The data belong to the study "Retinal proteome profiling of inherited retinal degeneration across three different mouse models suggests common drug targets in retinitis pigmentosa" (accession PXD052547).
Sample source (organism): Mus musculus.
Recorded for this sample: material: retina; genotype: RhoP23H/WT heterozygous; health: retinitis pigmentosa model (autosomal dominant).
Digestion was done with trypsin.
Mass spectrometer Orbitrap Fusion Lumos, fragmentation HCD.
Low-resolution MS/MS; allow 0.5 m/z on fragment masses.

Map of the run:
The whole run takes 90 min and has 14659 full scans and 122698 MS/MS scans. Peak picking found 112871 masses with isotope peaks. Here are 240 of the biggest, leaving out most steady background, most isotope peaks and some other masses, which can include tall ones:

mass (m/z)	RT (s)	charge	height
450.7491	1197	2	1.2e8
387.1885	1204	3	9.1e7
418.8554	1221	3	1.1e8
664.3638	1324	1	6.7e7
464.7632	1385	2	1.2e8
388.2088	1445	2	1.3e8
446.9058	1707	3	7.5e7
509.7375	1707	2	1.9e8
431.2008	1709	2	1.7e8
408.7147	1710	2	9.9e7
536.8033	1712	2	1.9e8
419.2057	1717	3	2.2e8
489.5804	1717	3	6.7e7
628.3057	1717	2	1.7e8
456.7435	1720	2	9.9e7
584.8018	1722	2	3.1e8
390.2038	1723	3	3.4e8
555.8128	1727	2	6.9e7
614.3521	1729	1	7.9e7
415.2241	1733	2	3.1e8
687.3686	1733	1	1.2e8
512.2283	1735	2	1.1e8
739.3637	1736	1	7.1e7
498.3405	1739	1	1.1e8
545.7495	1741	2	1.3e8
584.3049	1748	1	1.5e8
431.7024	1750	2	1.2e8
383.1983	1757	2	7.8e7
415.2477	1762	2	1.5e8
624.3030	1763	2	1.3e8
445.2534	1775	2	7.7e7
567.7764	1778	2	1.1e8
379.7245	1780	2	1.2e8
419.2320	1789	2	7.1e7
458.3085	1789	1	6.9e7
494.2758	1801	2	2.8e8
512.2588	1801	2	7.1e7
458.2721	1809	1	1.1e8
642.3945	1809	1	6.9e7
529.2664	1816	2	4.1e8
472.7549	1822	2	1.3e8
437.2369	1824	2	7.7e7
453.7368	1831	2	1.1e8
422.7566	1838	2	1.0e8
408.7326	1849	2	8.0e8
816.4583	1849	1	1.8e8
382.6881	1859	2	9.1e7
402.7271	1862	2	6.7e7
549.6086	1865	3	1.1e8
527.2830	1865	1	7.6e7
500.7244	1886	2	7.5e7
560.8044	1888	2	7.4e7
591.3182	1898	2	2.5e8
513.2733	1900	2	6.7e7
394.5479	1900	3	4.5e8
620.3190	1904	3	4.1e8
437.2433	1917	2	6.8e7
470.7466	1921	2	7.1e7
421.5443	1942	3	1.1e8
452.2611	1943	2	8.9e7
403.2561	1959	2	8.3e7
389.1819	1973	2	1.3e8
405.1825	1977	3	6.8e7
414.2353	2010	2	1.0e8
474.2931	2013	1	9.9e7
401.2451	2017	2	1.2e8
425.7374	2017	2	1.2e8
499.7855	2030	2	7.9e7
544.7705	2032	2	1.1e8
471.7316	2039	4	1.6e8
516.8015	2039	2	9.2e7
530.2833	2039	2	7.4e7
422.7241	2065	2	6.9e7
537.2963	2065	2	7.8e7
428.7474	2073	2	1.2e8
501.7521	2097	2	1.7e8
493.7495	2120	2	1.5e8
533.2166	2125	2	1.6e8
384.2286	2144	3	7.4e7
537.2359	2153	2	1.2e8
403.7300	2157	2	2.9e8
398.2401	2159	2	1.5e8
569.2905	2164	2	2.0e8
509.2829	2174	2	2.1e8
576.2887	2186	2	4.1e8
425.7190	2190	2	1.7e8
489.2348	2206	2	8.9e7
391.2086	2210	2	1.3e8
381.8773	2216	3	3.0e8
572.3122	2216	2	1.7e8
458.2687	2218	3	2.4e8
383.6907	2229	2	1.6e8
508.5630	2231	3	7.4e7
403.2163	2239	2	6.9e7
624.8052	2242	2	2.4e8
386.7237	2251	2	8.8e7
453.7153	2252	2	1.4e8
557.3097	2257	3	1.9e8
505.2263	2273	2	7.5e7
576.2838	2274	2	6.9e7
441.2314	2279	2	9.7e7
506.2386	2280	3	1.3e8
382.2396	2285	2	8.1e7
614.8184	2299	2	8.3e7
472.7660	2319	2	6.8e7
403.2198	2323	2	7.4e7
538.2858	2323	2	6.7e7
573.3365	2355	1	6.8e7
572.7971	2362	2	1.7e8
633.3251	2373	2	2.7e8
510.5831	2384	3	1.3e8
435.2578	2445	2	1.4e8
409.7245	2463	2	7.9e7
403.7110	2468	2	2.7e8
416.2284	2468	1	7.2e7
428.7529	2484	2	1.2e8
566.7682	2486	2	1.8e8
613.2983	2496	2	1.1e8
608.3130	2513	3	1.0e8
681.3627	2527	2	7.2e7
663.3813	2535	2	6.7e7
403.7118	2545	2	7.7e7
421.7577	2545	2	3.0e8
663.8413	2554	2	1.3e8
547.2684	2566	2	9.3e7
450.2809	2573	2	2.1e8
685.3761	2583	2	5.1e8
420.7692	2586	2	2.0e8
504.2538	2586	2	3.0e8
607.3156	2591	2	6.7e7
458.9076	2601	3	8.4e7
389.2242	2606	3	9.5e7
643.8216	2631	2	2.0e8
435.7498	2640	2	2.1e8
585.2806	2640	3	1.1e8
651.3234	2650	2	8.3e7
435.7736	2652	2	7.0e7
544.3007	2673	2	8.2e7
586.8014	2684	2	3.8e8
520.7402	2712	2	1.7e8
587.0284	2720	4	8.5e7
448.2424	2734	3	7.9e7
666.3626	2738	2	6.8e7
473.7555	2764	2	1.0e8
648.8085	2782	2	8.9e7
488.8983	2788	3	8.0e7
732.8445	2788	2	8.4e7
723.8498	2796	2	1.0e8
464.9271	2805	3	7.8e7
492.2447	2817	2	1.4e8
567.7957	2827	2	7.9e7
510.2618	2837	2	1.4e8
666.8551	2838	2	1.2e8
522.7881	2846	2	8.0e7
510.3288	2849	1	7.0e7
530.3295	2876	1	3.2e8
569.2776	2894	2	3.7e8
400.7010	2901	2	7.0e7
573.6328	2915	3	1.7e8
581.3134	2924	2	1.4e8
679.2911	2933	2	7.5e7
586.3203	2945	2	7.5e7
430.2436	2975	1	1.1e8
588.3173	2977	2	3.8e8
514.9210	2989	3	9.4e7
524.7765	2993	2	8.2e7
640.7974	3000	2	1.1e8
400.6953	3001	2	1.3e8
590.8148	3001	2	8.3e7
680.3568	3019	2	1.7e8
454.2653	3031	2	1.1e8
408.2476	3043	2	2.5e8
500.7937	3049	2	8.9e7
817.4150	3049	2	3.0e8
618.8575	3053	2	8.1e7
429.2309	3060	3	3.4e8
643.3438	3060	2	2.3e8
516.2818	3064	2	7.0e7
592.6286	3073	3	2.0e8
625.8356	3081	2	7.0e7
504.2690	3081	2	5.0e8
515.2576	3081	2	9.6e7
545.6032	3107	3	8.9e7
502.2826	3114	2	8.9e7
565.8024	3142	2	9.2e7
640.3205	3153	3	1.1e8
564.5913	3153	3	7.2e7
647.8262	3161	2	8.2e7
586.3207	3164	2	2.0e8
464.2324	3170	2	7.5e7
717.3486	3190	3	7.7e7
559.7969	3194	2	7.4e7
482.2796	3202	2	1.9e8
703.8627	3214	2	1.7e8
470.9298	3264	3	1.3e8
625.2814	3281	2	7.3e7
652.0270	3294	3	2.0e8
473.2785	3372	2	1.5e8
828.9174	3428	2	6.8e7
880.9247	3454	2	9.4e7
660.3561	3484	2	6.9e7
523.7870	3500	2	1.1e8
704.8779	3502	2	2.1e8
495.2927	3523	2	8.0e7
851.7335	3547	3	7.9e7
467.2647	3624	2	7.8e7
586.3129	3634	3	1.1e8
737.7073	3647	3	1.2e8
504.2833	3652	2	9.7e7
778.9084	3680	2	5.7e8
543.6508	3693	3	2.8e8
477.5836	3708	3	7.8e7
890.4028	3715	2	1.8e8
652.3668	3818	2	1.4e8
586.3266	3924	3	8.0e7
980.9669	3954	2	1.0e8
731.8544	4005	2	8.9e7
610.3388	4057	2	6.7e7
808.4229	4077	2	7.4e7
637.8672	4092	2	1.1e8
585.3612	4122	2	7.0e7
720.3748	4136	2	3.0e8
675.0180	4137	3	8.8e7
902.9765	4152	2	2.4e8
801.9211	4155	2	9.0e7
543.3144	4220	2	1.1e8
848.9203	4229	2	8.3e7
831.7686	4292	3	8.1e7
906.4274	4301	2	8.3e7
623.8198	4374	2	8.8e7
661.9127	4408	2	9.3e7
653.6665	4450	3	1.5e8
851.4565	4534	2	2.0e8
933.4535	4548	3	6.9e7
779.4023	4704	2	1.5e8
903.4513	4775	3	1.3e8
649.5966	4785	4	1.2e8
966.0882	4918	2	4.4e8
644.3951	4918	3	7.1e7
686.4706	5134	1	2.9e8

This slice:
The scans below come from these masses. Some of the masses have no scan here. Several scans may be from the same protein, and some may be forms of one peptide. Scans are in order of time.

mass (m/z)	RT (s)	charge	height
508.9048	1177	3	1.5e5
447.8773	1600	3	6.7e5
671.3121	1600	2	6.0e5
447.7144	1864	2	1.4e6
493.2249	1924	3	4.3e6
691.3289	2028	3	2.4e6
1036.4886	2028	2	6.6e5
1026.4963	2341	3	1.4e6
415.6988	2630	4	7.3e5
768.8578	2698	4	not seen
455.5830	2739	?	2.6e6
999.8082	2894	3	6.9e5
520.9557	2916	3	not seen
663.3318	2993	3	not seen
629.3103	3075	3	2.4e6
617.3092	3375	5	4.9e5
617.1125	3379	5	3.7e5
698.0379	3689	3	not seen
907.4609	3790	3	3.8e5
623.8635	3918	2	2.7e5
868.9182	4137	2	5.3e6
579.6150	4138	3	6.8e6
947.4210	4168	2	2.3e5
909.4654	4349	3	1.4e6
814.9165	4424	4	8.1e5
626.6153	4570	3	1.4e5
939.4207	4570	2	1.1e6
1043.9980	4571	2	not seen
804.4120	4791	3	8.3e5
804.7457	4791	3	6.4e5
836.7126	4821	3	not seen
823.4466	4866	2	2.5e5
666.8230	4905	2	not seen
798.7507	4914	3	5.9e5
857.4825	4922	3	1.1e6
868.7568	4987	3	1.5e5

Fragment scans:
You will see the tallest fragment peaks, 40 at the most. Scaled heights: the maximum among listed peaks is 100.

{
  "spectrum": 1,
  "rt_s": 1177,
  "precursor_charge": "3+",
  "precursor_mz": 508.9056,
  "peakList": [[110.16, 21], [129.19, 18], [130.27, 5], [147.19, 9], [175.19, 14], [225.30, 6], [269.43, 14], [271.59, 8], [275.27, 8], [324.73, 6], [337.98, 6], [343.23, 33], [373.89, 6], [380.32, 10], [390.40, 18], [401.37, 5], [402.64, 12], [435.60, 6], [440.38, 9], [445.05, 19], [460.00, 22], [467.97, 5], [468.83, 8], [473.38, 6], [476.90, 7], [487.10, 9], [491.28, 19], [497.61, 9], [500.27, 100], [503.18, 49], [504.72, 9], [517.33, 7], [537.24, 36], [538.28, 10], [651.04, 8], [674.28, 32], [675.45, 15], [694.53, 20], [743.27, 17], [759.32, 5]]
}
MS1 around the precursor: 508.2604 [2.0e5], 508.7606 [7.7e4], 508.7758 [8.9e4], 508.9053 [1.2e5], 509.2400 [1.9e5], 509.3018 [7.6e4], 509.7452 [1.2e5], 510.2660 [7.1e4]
First choice: HSYENDGGQPHKR
Confidence: confident
Peak labels:
110.16 immonium H
175.19 y1+
225.30 b2+
269.43 y4++
373.89 b6++
390.40 y7++
440.38 y3+
503.18 precursor-H2O+++
504.72 y9++
517.33 b4+
537.24 y4+
538.28 y4+ isotope
651.04 y11++
694.53 y12++

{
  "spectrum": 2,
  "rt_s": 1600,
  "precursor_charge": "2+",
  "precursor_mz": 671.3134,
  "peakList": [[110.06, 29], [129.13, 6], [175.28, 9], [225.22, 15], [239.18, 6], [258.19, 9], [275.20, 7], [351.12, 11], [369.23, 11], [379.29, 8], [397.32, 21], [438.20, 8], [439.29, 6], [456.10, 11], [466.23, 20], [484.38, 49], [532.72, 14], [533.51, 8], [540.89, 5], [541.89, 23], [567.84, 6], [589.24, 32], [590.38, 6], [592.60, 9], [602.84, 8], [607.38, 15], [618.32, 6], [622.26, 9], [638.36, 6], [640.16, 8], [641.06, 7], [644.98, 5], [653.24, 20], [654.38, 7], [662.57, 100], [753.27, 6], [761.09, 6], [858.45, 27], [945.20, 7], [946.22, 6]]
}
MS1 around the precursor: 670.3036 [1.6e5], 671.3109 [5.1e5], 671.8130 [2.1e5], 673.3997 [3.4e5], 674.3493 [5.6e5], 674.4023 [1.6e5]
First choice: TGTHSPGDAAGSQR
Confidence: confident
Peak labels:
110.06 immonium H
175.28 y1+
369.23 a4+
379.29 b4-H2O+
397.32 b4+
456.10 a5+
466.23 b5-H2O+
484.38 b5+
541.89 y11++
589.24 y6+
590.38 y6+ isotope
592.60 y12++
638.36 b7+
662.57 precursor-H2O++
753.27 b8+
858.45 y9+

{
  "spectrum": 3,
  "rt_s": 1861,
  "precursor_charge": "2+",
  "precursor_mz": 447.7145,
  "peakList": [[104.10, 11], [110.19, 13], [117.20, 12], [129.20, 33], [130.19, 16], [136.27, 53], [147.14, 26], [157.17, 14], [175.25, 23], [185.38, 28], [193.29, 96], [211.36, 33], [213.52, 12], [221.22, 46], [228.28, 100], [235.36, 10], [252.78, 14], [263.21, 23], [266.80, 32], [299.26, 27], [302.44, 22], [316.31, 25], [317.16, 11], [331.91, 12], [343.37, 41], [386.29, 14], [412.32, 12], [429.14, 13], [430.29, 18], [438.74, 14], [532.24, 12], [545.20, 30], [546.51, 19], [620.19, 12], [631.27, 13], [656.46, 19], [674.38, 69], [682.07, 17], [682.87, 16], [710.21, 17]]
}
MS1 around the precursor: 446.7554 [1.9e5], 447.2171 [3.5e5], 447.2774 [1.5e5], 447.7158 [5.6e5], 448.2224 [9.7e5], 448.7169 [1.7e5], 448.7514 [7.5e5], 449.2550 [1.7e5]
First choice: GYESDPVK
Confidence: likely
Peak labels:
129.20 y1-H2O+
136.27 immonium Y
147.14 y1+
193.29 a2+
221.22 b2+
228.28 y2-H2O+
343.37 y3+
438.74 precursor-H2O++
545.20 y5+
631.27 b6-H2O+
656.46 y6-H2O+
674.38 y6+

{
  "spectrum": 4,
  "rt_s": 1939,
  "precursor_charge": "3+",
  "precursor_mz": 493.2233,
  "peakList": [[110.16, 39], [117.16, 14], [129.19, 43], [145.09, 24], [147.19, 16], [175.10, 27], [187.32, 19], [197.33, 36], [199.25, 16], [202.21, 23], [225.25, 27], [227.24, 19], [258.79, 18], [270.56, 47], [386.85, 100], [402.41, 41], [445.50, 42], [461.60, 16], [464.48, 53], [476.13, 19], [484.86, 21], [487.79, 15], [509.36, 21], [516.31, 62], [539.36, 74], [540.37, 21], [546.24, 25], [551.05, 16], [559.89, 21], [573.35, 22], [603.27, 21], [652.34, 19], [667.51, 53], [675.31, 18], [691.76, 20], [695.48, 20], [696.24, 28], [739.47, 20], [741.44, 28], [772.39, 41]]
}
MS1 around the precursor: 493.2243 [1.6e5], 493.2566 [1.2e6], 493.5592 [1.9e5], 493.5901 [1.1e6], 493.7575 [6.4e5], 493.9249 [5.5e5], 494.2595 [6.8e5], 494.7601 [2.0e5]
First choice: unassigned

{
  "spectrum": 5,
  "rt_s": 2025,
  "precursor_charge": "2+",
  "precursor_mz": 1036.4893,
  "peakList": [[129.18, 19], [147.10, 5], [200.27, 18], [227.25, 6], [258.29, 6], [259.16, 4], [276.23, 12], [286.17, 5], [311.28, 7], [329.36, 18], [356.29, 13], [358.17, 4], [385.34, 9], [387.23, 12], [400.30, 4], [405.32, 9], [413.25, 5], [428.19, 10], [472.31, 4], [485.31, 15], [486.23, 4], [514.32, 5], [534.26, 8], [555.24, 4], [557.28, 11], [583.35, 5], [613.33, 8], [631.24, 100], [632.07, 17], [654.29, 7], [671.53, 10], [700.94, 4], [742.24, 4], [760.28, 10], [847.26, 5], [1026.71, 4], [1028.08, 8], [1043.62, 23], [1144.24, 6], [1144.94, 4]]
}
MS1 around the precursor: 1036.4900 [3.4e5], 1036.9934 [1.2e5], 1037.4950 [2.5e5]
First choice: AKEVENEQTPVSEPEEEK
Confidence: confident
Peak labels:
129.18 y1-H2O+
147.10 y1+
200.27 b2+
258.29 y2-H2O+
276.23 y2+
311.28 b3-H2O+
329.36 b3+
387.23 y3-H2O+
400.30 a4+
405.32 y3+
428.19 b4+
534.26 y4+
557.28 b5+
613.33 y5-H2O+ or b11++
631.24 y5+
632.07 y5+ isotope
654.29 b6-NH3+
671.53 b6+
742.24 y6-H2O+
760.28 y6+
847.26 y7+
1043.62 y9+

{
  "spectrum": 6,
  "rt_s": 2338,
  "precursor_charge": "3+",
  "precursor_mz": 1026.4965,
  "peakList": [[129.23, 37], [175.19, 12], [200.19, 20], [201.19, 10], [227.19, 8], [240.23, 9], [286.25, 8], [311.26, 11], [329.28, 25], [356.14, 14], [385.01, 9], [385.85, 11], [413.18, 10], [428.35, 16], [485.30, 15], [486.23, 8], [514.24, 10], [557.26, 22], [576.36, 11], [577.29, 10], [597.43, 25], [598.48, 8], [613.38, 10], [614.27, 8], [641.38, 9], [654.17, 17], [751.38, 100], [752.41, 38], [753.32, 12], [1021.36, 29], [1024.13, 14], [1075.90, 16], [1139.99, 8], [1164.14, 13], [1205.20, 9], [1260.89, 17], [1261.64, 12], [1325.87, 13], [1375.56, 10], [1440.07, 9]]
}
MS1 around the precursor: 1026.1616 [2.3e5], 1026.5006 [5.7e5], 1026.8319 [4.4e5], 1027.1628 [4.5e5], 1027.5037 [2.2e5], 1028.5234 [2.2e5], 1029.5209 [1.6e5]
First choice: AKEVENEQTPVSEPEEEKGSQPGPPVER with an M+1 precursor
Confidence: possible
Could also be: AKEVENEQTPVSEPEEEKGSQ(deam)PGPPVER (unlikely); AKEVENEQ(deam)TPVSEPEEEKGSQPGPPVER (unlikely); AKEVEN(deam)EQTPVSEPEEEKGSQPGPPVER (unlikely)
Peak labels, assuming the first:
175.19 y1+
200.19 b2+
286.25 y2-H2O+
311.26 b3-H2O+
329.28 b3+
428.35 b4+
557.26 b5+
576.36 y11++
597.43 y5+
598.48 y5+ isotope
613.38 b11++
751.38 y7+
752.41 y7+ isotope
1260.89 y23++

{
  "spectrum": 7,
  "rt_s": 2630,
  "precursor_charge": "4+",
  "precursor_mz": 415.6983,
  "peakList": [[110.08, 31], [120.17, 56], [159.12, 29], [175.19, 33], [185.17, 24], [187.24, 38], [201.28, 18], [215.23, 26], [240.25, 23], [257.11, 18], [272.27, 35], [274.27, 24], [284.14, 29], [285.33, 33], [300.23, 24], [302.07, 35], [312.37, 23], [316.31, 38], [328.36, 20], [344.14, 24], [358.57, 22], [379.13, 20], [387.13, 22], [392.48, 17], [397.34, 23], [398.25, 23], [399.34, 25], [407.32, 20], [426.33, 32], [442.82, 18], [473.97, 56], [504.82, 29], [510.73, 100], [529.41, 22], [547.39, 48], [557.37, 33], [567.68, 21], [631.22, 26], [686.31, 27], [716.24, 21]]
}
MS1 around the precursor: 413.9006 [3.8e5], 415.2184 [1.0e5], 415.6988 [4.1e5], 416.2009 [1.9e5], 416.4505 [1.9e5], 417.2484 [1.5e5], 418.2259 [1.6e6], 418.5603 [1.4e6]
First choice: LQFHETFAEMNHR
Confidence: confident
Peak labels:
110.08 immonium H
120.17 immonium F
175.19 y1+
312.37 y2+
328.36 b5++
426.33 y3+
473.97 y11+++
557.37 y4+
567.68 y9++
686.31 y5+

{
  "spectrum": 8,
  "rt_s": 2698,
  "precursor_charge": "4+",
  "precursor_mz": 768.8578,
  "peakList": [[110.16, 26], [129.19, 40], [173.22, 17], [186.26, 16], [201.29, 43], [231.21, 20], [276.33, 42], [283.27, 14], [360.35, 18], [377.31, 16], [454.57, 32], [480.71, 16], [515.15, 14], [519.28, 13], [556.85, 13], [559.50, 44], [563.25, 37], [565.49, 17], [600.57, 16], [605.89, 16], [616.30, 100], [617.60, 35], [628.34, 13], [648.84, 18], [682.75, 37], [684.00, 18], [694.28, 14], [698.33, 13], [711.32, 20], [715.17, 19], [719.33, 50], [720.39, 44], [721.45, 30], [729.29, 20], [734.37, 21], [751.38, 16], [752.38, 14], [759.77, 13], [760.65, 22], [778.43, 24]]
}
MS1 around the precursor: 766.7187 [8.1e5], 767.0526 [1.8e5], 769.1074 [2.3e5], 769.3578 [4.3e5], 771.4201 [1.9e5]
First choice: AEVGKDESVITEEMNGKEMSPGHGPGETR with an M+1 precursor
Confidence: likely
Could also be: AEVGKDESVITEEMN(deam)GKEMSPGHGPGETR (unlikely)
Peak labels, assuming the first:
110.16 immonium H
173.22 a2+
201.29 b2+
276.33 y2+
377.31 y7++
454.57 y9++
515.15 b10++
559.50 y5+
565.49 b11++
600.57 b6+
616.30 y6+
729.29 b7+

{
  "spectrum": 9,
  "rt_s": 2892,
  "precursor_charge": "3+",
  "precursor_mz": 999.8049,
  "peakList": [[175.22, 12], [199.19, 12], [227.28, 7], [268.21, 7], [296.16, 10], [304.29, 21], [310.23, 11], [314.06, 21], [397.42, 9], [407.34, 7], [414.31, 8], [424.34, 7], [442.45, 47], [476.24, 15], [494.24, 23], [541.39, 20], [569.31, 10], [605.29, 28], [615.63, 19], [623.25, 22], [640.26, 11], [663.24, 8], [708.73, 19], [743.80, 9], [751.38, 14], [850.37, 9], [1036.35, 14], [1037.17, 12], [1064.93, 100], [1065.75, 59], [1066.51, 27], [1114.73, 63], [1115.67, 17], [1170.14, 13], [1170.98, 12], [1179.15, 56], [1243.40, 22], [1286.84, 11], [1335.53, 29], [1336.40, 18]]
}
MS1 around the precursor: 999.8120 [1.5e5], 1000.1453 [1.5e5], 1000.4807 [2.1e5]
First choice: EPTPSEQ(deam)VGPEGSGSAAGESRPILTEEER
Confidence: unlikely
Could also be: EPTPSEQVGPEGSGSAAGESRPILTEEER with an M+1 precursor (unlikely)
Peak labels, assuming the first:
175.22 y1+
199.19 a2+
227.28 b2+
304.29 y2+
310.23 b3-H2O+
407.34 b4-H2O+
494.24 b5-H2O+ or y8++
605.29 b12++
615.63 y10++
623.25 b6-H2O+
663.24 y5+
708.73 y12++
743.80 y13++ or y22+++
1036.35 y20++
1064.93 y21++
1114.73 y22++
1170.14 y23-H2O++
1179.15 y23++
1243.40 y24++
1335.53 y26++ or b14-H2O+

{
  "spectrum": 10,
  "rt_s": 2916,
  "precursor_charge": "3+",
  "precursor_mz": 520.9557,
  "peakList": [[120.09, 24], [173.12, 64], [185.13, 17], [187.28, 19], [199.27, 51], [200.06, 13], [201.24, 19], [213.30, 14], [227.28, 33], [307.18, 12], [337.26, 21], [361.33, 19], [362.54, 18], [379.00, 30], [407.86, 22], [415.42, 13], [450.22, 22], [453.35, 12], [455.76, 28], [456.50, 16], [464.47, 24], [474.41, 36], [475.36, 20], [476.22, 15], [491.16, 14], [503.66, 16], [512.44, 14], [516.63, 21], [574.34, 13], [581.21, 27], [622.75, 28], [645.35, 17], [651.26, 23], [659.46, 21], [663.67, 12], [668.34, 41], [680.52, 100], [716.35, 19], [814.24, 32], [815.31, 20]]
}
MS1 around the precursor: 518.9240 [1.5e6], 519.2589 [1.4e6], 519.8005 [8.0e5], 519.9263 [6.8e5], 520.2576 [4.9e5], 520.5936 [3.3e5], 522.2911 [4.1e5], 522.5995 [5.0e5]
First choice: SLAQHIPGPGGIEGVK with an M+1 precursor
Confidence: unlikely
Could also be: SLAQ(deam)HIPGPGGIEGVK (unlikely)
Peak labels, assuming the first:
173.12 a2+
201.24 b2+
379.00 y8++
455.76 y10++
512.44 y11++
581.21 y12++
645.35 y13++
659.46 y7+
680.52 y14++

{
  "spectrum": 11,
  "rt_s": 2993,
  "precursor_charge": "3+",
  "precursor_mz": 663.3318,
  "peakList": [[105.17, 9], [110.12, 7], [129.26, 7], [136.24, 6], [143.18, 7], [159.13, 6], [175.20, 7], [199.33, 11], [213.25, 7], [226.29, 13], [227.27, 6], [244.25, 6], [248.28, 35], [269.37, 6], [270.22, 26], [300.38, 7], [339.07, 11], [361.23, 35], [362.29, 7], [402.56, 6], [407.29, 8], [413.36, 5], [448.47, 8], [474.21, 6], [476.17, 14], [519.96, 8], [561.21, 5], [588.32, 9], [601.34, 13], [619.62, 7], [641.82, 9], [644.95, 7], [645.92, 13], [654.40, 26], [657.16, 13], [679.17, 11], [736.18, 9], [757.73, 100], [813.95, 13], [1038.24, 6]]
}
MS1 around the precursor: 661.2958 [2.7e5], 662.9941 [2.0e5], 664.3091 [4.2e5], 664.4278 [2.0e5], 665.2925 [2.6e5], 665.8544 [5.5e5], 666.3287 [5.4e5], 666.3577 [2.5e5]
First choice: SC(cam)LLPQLHPQPDSGPQGR with an M+1 precursor
Confidence: probable
Peak labels:
110.12 immonium H
175.20 y1+
248.28 b2+
361.23 b3+
362.29 b3+ isotope
407.29 y8++
474.21 b4+
519.96 y10++
601.34 y6+
644.95 y12++
657.16 precursor-H2O+++
757.73 y14++
813.95 y15++

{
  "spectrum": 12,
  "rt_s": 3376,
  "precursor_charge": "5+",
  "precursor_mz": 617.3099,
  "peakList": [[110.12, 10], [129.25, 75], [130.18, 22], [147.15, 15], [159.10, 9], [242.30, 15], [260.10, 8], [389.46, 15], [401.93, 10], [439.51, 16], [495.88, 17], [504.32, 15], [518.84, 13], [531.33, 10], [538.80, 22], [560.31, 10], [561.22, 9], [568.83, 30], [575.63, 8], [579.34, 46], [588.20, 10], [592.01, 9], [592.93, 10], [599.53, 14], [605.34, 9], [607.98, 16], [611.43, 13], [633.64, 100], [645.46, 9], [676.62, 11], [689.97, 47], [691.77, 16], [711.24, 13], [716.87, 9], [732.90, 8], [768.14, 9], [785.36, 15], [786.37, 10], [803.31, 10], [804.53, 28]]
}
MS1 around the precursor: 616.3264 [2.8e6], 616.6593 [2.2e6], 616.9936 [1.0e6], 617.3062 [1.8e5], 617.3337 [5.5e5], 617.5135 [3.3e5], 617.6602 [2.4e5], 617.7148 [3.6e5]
First choice: NRPSHVWLC(cam)DLPAASLNDHLPQHTFR with an M+1 precursor
Confidence: likely
Could also be: KIC(cam)DIAAELARNLIDEDGNNQWPEGLK (unlikely)
Peak labels, assuming the first:
110.12 immonium H
159.10 immonium W
439.51 b7++
495.88 b8++
560.31 y4+
633.64 b10++
689.97 b11++
732.90 y12++
785.36 y6+
786.37 y6+ isotope

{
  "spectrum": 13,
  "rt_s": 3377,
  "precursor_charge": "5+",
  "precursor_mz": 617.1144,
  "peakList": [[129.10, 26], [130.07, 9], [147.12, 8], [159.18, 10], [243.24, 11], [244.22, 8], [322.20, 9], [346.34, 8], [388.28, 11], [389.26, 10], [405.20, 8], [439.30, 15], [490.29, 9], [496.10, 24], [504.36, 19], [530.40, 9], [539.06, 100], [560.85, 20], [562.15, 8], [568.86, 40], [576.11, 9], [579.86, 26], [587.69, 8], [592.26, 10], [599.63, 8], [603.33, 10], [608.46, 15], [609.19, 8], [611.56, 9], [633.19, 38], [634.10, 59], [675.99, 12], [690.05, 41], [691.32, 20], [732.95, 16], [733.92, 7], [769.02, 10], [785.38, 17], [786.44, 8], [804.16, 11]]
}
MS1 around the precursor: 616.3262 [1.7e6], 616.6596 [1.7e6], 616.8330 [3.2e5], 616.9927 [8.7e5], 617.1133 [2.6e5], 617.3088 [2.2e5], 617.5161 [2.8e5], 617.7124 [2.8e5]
First choice: NRPSHVWLC(cam)DLPAASLNDHLPQHTFR
Confidence: probable
Peak labels:
159.18 immonium W
243.24 a2+
322.20 y2+
346.34 b6++
405.20 y3-H2O+
439.30 b7++
568.86 y15+++
576.11 b9++ or y9++
592.26 b5+
633.19 b10++ or y10++
690.05 b11++
691.32 b6+
732.95 y12++
785.38 y6+
786.44 y6+ isotope
804.16 y14++

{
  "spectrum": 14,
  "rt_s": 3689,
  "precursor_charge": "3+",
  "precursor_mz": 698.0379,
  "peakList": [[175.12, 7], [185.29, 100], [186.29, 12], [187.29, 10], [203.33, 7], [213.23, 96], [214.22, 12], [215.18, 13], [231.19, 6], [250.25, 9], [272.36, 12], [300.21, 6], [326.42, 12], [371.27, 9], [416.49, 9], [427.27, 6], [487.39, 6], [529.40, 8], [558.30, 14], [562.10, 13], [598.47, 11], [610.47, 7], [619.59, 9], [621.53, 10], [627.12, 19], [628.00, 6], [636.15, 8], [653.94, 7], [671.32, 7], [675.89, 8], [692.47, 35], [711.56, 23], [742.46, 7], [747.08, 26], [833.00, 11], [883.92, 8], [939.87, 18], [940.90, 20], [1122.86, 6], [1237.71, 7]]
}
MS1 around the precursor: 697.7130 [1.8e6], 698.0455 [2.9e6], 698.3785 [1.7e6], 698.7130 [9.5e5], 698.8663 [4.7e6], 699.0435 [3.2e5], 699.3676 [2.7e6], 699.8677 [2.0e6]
First choice: IVITGDAALDHDQALAQAIR with an M+1 precursor
Confidence: likely
Peak labels:
175.12 y1+
185.29 a2+
213.23 b2+
300.21 b6++
326.42 b3+
371.27 b8++
427.27 b4+
487.39 y4+
558.30 y5+
562.10 y10++
610.47 y11-H2O++
619.59 y11++
627.12 y18+++
671.32 y6+
711.56 y13++
742.46 y7+
747.08 y14++
833.00 y16++
883.92 y17++
939.87 y18++
1122.86 y10+
1237.71 y11+

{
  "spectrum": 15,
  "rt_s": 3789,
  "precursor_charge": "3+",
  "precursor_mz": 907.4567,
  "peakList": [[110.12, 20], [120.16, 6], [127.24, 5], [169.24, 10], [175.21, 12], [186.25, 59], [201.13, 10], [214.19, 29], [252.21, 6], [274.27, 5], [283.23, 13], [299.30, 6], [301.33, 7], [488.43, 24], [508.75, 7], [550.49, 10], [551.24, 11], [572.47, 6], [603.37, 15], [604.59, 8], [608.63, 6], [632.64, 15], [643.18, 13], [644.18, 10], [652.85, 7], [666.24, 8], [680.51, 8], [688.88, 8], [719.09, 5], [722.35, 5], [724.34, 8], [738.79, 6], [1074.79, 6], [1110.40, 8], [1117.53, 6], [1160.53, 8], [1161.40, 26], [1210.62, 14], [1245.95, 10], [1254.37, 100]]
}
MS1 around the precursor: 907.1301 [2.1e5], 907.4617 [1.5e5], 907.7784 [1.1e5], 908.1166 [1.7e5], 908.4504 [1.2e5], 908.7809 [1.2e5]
First choice: not identified

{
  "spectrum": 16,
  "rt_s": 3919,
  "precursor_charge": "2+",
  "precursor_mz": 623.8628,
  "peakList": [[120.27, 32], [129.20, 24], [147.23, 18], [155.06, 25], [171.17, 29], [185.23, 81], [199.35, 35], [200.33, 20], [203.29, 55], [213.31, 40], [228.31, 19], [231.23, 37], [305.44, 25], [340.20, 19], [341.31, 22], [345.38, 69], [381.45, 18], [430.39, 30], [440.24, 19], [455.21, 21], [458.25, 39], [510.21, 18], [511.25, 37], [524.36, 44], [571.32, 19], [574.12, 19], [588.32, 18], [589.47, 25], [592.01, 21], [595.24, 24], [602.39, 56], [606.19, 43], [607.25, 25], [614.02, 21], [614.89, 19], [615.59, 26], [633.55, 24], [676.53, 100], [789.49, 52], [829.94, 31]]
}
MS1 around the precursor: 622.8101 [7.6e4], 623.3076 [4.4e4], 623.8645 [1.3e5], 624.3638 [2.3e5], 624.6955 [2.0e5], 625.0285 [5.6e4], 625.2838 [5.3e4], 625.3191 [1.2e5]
First choice: VMNLISK(carb)LSAK
Confidence: probable
Peak labels:
129.20 y1-H2O+
147.23 y1+
203.29 a2+
213.31 b2-H2O+
231.23 b2+
305.44 y3+
345.38 b3+
430.39 a4+
440.24 b4-H2O+
458.25 b4+
571.32 b5+
589.47 y5+
676.53 y6+
789.49 y7+

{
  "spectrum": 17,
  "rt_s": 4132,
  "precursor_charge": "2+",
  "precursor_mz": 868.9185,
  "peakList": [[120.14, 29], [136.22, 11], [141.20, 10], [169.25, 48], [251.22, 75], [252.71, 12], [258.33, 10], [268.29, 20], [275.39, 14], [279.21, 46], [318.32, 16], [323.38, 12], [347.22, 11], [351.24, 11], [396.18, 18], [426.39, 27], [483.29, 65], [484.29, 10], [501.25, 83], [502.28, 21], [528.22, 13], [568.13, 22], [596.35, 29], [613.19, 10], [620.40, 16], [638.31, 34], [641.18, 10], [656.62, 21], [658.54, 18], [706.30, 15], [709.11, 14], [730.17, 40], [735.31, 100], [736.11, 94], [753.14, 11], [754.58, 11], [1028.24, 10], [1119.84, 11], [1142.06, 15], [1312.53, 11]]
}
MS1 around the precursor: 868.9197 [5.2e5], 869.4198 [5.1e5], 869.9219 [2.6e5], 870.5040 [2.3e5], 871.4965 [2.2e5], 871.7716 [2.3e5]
First choice: DYFGLLFQDHPEQK
Confidence: confident
Peak labels:
120.14 immonium F
136.22 immonium Y
251.22 a2+
258.33 y2-NH3+
275.39 y2+
279.21 b2+
426.39 b3+
483.29 b4+
484.29 b4+ isotope
501.25 y4+
502.28 y4+ isotope
596.35 b5+
620.40 y5-H2O+
638.31 y5+
656.62 y11++
730.17 y12++

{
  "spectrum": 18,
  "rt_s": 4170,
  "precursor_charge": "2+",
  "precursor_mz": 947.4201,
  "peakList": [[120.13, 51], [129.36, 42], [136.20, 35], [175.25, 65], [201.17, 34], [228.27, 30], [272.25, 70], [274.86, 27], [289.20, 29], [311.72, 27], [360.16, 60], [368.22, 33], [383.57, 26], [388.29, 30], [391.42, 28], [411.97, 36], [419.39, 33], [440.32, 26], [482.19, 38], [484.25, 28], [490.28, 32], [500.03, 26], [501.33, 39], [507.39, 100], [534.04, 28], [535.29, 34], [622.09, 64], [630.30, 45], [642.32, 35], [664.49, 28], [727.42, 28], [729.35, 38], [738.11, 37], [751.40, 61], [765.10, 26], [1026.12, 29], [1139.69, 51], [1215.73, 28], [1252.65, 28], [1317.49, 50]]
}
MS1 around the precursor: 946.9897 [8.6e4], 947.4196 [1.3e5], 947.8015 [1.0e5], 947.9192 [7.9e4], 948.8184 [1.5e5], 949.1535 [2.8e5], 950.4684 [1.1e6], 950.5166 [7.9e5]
First choice: YGM(ox)NC(cam)LIQFEDFANR
Confidence: confident
Peak labels:
120.13 immonium F
175.25 y1+
272.25 y2-NH3+
289.20 y2+
360.16 y3+
368.22 b3+
482.19 b4+
490.28 y4-NH3+
507.39 y4+
642.32 b5+
727.42 a6+
751.40 y6+
1139.69 y9+
1252.65 y10+

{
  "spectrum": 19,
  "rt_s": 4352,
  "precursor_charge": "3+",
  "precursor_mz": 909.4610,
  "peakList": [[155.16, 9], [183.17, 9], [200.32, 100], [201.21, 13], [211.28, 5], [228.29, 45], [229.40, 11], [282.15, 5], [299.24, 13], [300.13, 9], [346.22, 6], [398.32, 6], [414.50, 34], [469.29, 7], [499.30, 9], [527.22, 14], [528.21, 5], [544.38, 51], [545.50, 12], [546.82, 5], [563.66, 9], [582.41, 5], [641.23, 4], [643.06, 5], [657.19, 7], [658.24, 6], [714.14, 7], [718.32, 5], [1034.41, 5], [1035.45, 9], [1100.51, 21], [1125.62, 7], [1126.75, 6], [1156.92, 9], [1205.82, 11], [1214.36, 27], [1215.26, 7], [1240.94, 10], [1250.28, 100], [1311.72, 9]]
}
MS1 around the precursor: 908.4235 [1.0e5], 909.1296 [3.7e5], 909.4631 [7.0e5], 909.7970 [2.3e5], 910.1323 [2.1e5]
First choice: NIADLMTQ(deam)AGVEELDPENKIPTAQK
Confidence: unlikely
Could also be: NIADLMTQAGVEELDPEN(deam)KIPTAQK (unlikely); NIADLMTQAGVEELDPENKIPTAQK with an M+1 precursor (unlikely)
Peak labels, assuming the first:
200.32 a2+
211.28 b2-NH3+
228.29 b2+
282.15 b3-NH3+
299.24 b3+
346.22 y3+
414.50 b4+
499.30 a5+
527.22 b5+
528.21 b5+ isotope
544.38 y5+
545.50 y5+ isotope
563.66 y10++
641.23 b6-NH3+
1035.45 y19++ or b19++
1100.51 y20++
1125.62 y10+
1126.75 y10+ isotope
1156.92 y21++
1205.82 y22-H2O++
1240.94 y11+
1250.28 y23++

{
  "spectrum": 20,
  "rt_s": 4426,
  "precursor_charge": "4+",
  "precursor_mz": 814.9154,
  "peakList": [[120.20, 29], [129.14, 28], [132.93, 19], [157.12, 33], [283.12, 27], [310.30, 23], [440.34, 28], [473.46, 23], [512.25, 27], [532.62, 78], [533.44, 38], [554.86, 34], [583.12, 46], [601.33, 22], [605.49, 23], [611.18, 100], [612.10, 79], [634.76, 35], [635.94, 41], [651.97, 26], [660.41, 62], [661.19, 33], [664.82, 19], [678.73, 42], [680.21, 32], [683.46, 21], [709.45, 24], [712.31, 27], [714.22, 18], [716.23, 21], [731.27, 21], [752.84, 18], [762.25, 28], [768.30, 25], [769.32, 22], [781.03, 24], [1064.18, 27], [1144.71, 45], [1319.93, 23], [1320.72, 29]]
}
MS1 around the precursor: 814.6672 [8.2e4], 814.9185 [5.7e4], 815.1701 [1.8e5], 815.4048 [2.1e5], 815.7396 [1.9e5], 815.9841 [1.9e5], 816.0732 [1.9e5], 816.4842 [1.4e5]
First choice: LSYHQHILDIVPPTFSALC(cam)PANPTC(cam)IYK with an M+1 precursor
Confidence: likely
Could also be: LSYHQ(deam)HILDIVPPTFSALC(cam)PANPTC(cam)IYK (unlikely); LSYHQHILDIVPPTFSALC(cam)PAN(deam)PTC(cam)IYK (unlikely)
Peak labels, assuming the first:
120.20 immonium F
129.14 y1-H2O+
310.30 y2+
440.34 b7++
532.62 y9++
583.12 y4+
601.33 a5+
660.41 b11++
678.73 b18+++
1319.93 b11+

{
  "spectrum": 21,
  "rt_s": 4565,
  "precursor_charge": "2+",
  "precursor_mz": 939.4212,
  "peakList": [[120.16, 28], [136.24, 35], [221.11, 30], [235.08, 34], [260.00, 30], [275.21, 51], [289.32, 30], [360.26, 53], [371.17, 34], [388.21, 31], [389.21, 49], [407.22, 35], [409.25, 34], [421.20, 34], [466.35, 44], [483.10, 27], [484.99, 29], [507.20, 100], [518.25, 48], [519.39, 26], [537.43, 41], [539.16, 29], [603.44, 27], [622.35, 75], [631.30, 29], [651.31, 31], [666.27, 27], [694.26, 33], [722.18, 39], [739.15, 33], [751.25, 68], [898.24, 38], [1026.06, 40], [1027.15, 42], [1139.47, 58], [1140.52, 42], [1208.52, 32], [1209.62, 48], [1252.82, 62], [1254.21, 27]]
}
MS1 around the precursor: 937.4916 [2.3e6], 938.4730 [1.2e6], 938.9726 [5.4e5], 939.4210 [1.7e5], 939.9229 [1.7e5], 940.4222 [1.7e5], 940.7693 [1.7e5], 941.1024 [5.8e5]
Against scan 18, the neutral mass is about 16.00 Da lighter. Shared peaks include scan 18's y2+, y3+, y4+, y6+, y9+ and y10+. Shifted by that mass: scan 18's b4+ to 466.35.
First choice: YGMNC(cam)LIQFEDFANR
Confidence: confident
Peak labels:
120.16 immonium F
221.11 b2+
289.32 y2+
360.26 y3+
466.35 b4+
507.20 y4+
622.35 y5+
722.18 b6-NH3+
739.15 b6+
751.25 y6+
898.24 y7+
1139.47 y9+
1140.52 y9+ isotope
1252.82 y10+

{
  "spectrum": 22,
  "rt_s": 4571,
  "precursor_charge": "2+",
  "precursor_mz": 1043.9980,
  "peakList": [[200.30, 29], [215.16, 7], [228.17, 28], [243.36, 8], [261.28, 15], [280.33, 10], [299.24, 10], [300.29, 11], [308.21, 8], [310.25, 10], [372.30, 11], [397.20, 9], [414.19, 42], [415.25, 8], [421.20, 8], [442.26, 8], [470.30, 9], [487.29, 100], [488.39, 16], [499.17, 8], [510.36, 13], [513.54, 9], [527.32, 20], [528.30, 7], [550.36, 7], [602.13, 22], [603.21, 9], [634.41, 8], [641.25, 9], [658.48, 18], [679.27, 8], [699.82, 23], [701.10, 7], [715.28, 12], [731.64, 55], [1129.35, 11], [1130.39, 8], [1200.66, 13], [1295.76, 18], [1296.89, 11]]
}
First choice: NIADLMTQAGVEELDPENK
Confidence: confident
Peak labels:
200.30 a2+
228.17 b2+
243.36 y2-H2O+
261.28 y2+
299.24 b3+
372.30 y3-H2O+
397.20 b4-NH3+
414.19 b4+
415.25 b4+ isotope
470.30 y4-NH3+
487.29 y4+
488.39 y4+ isotope
499.17 a5+
510.36 b5-NH3+
527.32 b5+
528.30 b5+ isotope
602.13 y5+
603.21 y5+ isotope
641.25 b6-NH3+
658.48 b6+
715.28 y6+
1129.35 y10+
1130.39 y10+ isotope
1200.66 y11+

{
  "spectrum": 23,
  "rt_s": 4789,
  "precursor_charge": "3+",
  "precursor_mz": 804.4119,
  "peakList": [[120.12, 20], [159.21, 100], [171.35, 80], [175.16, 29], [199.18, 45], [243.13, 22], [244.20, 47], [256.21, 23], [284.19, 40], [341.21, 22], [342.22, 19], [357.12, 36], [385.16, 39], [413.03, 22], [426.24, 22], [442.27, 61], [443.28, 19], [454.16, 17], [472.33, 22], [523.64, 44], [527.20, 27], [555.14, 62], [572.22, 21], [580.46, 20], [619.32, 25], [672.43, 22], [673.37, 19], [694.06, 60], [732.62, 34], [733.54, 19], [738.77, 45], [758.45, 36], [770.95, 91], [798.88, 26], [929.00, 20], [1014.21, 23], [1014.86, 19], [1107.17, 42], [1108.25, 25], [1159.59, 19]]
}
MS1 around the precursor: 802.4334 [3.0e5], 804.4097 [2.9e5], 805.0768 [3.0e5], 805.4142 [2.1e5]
First choice: TPWGIIEVENLNHC(cam)EFALLR
Confidence: confident
Peak labels:
120.12 immonium F
159.21 immonium W
175.16 y1+
199.18 b2+
357.12 a3+
385.16 b3+
442.27 b4+
443.28 b4+ isotope
472.33 y4+
527.20 a5+
555.14 b5+
580.46 y9++
619.32 y5+
694.06 y11++
738.77 y18+++
758.45 y12++
770.95 y19+++
929.00 y15++
1014.21 y17++
1107.17 y18++
1159.59 y9+

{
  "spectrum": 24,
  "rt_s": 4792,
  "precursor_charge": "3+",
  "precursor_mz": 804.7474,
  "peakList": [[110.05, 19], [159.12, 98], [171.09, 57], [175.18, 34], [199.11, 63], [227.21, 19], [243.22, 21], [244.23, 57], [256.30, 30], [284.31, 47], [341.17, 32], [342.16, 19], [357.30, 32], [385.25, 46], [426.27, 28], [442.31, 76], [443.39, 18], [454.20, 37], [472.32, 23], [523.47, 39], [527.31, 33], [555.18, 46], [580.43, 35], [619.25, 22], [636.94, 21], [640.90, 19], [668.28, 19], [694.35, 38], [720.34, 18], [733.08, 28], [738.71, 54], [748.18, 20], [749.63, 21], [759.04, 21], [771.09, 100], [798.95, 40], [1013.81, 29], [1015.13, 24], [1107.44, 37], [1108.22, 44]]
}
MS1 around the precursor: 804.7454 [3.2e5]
First choice: TPWGIIEVENLNHC(cam)EFALLR with an M+1 precursor
Confidence: possible
Could also be: TPWGIIEVEN(deam)LNHC(cam)EFALLR (unlikely); TPWGIIEVENLN(deam)HC(cam)EFALLR (unlikely)
Peak labels, assuming the first:
110.05 immonium H
159.12 immonium W
171.09 a2+
175.18 y1+
199.11 b2+
357.30 a3+
385.25 b3+
442.31 b4+
443.39 b4+ isotope
472.32 y4+
523.47 y8++
580.43 y9++
636.94 y10++
668.28 b6+
694.35 y11++
738.71 y18+++
749.63 y12-H2O++
771.09 y19+++
1107.44 y18++

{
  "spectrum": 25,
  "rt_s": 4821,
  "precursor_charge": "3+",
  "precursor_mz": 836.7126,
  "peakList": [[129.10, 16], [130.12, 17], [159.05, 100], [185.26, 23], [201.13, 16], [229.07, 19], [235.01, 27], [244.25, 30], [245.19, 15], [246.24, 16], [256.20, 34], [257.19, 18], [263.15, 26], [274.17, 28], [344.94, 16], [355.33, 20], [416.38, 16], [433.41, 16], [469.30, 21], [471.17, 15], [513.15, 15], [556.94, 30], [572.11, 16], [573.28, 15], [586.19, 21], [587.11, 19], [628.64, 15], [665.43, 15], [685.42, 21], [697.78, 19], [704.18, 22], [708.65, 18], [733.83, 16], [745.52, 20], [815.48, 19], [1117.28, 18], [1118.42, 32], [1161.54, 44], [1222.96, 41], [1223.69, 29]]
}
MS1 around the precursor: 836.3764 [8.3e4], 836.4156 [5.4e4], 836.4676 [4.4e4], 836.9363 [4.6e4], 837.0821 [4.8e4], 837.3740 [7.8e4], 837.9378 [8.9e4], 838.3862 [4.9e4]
First choice: WSWEDWSDC(cam)LTQDLESPKPK with an M+1 precursor
Confidence: likely
Could also be: WSWEDWSDC(cam)LTQ(deam)DLESPKPK (unlikely)
Peak labels, assuming the first:
129.10 y1-H2O+
130.12 y1-NH3+
159.05 immonium W
244.25 y2+
246.24 a2+
256.20 b2-H2O+
274.17 b2+
355.33 y3-NH3+
469.30 y4+
572.11 y10++
628.64 y11++
685.42 y6+
704.18 b5+
708.65 y12++
733.83 b11++
745.52 y18+++

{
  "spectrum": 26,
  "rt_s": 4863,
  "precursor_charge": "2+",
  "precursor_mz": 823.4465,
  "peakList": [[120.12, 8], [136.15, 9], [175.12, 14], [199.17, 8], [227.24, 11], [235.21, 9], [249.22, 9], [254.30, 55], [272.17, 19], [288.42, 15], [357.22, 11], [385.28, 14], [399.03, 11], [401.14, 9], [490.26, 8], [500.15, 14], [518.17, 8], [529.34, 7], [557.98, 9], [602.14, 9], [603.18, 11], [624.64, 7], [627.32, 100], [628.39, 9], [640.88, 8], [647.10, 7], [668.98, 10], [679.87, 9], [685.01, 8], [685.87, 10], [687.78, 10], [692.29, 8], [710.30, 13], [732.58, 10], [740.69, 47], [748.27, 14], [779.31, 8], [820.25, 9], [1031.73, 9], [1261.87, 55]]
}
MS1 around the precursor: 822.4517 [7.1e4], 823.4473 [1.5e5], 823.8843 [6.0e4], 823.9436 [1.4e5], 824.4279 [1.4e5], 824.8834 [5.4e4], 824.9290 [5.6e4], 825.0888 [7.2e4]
First choice: ASLLDDYQLPEILR
Confidence: confident
Peak labels:
136.15 immonium Y
175.12 y1+
254.30 b3-H2O+
272.17 b3+
288.42 y2+
357.22 a4+
385.28 b4+
401.14 y3+
500.15 b5+
627.32 y5+
628.39 y5+ isotope
687.78 y11++
740.69 y6+
1031.73 y8+
1261.87 y10+

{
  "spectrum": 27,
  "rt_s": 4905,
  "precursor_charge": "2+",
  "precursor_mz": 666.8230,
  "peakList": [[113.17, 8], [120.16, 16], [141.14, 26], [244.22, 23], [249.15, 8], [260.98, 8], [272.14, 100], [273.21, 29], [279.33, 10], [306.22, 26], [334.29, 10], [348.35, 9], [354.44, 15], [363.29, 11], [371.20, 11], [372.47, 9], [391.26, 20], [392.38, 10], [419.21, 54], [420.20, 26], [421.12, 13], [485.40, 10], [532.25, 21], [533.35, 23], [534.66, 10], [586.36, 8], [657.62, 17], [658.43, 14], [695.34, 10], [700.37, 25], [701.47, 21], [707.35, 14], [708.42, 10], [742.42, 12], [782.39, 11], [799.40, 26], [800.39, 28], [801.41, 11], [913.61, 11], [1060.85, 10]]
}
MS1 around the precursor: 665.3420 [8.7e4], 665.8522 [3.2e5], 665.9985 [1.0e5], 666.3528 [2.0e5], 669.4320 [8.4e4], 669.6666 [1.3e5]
First choice: no confident match

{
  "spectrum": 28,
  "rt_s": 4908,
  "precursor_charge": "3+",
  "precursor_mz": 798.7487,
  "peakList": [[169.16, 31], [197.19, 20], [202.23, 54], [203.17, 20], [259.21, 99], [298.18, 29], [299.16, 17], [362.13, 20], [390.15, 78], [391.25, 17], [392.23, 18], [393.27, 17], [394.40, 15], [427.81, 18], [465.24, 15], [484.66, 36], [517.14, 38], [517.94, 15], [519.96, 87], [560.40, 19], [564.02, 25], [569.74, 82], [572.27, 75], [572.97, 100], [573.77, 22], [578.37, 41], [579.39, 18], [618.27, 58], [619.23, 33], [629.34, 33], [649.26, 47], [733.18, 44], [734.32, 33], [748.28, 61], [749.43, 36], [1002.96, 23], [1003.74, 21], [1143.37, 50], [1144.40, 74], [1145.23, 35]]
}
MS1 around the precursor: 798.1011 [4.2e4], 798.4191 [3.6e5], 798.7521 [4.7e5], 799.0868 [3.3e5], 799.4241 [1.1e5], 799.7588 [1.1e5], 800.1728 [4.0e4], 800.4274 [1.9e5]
First choice: NSGMPPGAAAIAVLPVTLDTPMNR with an M+1 precursor
Confidence: likely
Could also be: NSGMPPGAAAIAVLPVTLDTPMN(deam)R (unlikely)
Peak labels, assuming the first:
202.23 b2+
259.21 b3+ or y4++
362.13 a4+
390.15 b4+
391.25 b4+ isotope
392.23 b9++
427.81 b10++
517.14 y4+
517.94 y4+ isotope
519.96 b12++
560.40 b13-H2O++
569.74 b13++
572.27 y10++
618.27 y5+
733.18 y6+
1002.96 y20++
1143.37 y10+

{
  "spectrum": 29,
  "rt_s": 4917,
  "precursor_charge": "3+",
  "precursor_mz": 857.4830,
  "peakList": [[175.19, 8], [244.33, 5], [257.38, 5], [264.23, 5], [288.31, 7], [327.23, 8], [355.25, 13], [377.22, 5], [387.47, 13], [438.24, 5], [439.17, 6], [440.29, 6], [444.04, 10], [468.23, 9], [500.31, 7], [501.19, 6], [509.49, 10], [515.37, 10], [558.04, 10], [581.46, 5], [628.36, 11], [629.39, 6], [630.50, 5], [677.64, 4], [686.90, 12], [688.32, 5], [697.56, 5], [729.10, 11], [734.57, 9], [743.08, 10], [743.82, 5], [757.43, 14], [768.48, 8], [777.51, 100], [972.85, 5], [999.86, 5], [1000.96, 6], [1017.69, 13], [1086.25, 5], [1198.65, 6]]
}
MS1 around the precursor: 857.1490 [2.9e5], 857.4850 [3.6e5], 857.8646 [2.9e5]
First choice: QQLNIHGLLPPC(cam)IISQELQVLR with an M+1 precursor
Confidence: likely
Could also be: QQLNIHGLLPPC(cam)IISQ(deam)ELQVLR (unlikely)
Peak labels, assuming the first:
175.19 y1+
257.38 b2+
288.31 y2+
387.47 y3+
509.49 b9++
515.37 y4+
558.04 b10++
628.36 y5+
629.39 y5+ isotope
677.64 b12-H2O++
743.08 b13++
757.43 y6+
972.85 y8+
1017.69 b9+

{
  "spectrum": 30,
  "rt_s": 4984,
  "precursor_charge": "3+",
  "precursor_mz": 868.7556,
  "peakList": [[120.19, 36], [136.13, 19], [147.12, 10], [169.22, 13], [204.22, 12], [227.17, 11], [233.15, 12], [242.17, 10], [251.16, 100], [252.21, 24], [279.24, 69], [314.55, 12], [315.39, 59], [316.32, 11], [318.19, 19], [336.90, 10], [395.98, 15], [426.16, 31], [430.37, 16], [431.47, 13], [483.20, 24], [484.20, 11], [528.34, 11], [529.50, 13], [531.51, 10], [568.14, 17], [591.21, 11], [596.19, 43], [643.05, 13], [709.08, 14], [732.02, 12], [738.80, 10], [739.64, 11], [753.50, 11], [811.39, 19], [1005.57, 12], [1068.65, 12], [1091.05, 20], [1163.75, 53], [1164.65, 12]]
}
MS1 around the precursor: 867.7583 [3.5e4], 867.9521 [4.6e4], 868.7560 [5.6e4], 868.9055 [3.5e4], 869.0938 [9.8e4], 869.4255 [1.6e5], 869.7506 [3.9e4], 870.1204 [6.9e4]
Against scan 17, this peptide measures about 867.42 Da heavier. Recurring here: that scan's b2+, b3+, b4+ and b5+. Shifted by that mass, divided by the ion's charge: that scan's y12++ to 1163.75 (y19++ here).
First choice: DYFGLLFQDHPEQK(carb)NWLDPAK
Confidence: likely
Peak labels:
120.19 immonium F
136.13 immonium Y
147.12 y1+
242.17 b4++
251.16 a2+
279.24 b2+
315.39 y3+
426.16 b3+
430.37 y4+
483.20 b4+
596.19 b5+
732.02 b12++
753.50 y12++
1163.75 y19++

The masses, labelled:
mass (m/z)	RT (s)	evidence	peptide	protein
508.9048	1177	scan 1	HSYENDGGQPHKR	Ncbp1
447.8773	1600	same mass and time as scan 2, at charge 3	TGTHSPGDAAGSQR	Cox4i2
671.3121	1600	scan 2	TGTHSPGDAAGSQR	Cox4i2
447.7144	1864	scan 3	GYESDPVK (uncertain)	Top2b, if the peptide is right
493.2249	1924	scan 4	unknown	-
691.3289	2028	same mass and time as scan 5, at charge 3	AKEVENEQTPVSEPEEEK	Epb41l2
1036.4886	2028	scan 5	AKEVENEQTPVSEPEEEK	Epb41l2
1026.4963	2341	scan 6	AKEVENEQTPVSEPEEEKGSQPGPPVER with an M+1 precursor (modification uncertain)	Epb41l2
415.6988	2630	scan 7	LQFHETFAEMNHR	Cox4i2
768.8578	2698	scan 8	AEVGKDESVITEEMNGKEMSPGHGPGETR with an M+1 precursor (uncertain)	Epb41l2
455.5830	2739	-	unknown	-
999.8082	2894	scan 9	EPTPSEQ(deam)VGPEGSGSAAGESRPILTEEER (only a guess)	Ubxn1, if the peptide is right
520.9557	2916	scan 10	SLAQHIPGPGGIEGVK with an M+1 precursor (only a guess)	Stxbp5, if the peptide is right
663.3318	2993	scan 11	SC(cam)LLPQLHPQPDSGPQGR with an M+1 precursor	Rabggta
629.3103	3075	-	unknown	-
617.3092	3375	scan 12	NRPSHVWLC(cam)DLPAASLNDHLPQHTFR with an M+1 precursor (uncertain)	Rabggta, if the peptide is right
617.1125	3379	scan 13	NRPSHVWLC(cam)DLPAASLNDHLPQHTFR	Rabggta
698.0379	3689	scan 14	IVITGDAALDHDQALAQAIR with an M+1 precursor (uncertain)	Epb41l2, if the peptide is right
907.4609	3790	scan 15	unknown	-
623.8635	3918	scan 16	VMNLISK(carb)LSAK	St13
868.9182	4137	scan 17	DYFGLLFQDHPEQK	Epb41l2
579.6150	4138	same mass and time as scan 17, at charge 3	DYFGLLFQDHPEQK	Epb41l2
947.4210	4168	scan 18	YGM(ox)NC(cam)LIQFEDFANR	Me1
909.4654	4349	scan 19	NIADLMTQ(deam)AGVEELDPENKIPTAQK (modification uncertain)	Hsbp1
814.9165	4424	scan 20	LSYHQHILDIVPPTFSALC(cam)PANPTC(cam)IYK with an M+1 precursor (modification uncertain)	Ncbp1
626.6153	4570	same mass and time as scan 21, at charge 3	YGMNC(cam)LIQFEDFANR	Me1
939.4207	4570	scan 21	YGMNC(cam)LIQFEDFANR	Me1
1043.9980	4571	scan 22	NIADLMTQAGVEELDPENK	Hsbp1
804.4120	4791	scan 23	TPWGIIEVENLNHC(cam)EFALLR	Septin3
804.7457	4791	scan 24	TPWGIIEVENLNHC(cam)EFALLR with an M+1 precursor (modification uncertain)	Septin3
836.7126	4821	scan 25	WSWEDWSDC(cam)LTQDLESPKPK with an M+1 precursor (uncertain)	Ncbp1
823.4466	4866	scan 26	ASLLDDYQLPEILR	Dhx36
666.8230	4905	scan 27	unknown	-
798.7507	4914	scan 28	NSGMPPGAAAIAVLPVTLDTPMNR with an M+1 precursor (uncertain)	Qdpr, if the peptide is right
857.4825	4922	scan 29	QQLNIHGLLPPC(cam)IISQELQVLR with an M+1 precursor (uncertain)	Me1, if the peptide is right
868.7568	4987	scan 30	DYFGLLFQDHPEQK(carb)NWLDPAK (uncertain)	Epb41l2, if the peptide is right

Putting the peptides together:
- Scans 1, 20 and 25: 3 peptides of Nuclear cap-binding protein subunit 1 (Ncbp1, Q3UYV9). These scans cover residues 6-18, 428-447 and 459-486 of its 790 residues.
- Scans 2 and 7: 2 peptides of Cytochrome c oxidase subunit 4 isoform 2, mitochondrial (Cox4i2, Q91W29). These scans cover residues 20-33 and 87-99 of its 172 residues.
- Scans 5, 6, 8 and 17: 4 peptides of Band 4.1-like protein 2 (Epb41l2, O70318). These scans cover residues 27-54, 250-263 and 679-707 of its 988 residues. Scans 14 and 30 may belong here too.
- Scans 11 and 13: 2 peptides of Geranylgeranyl transferase type-2 subunit alpha (Rabggta, Q9JHK4). These scans cover residues 185-202 and 294-319 of its 567 residues. Scan 12 may belong here too.
- Scans 19 and 22: 2 peptides of Heat shock factor-binding protein 1 (Hsbp1, Q9CQZ1). These scans cover residues 51-75 of its 76 residues.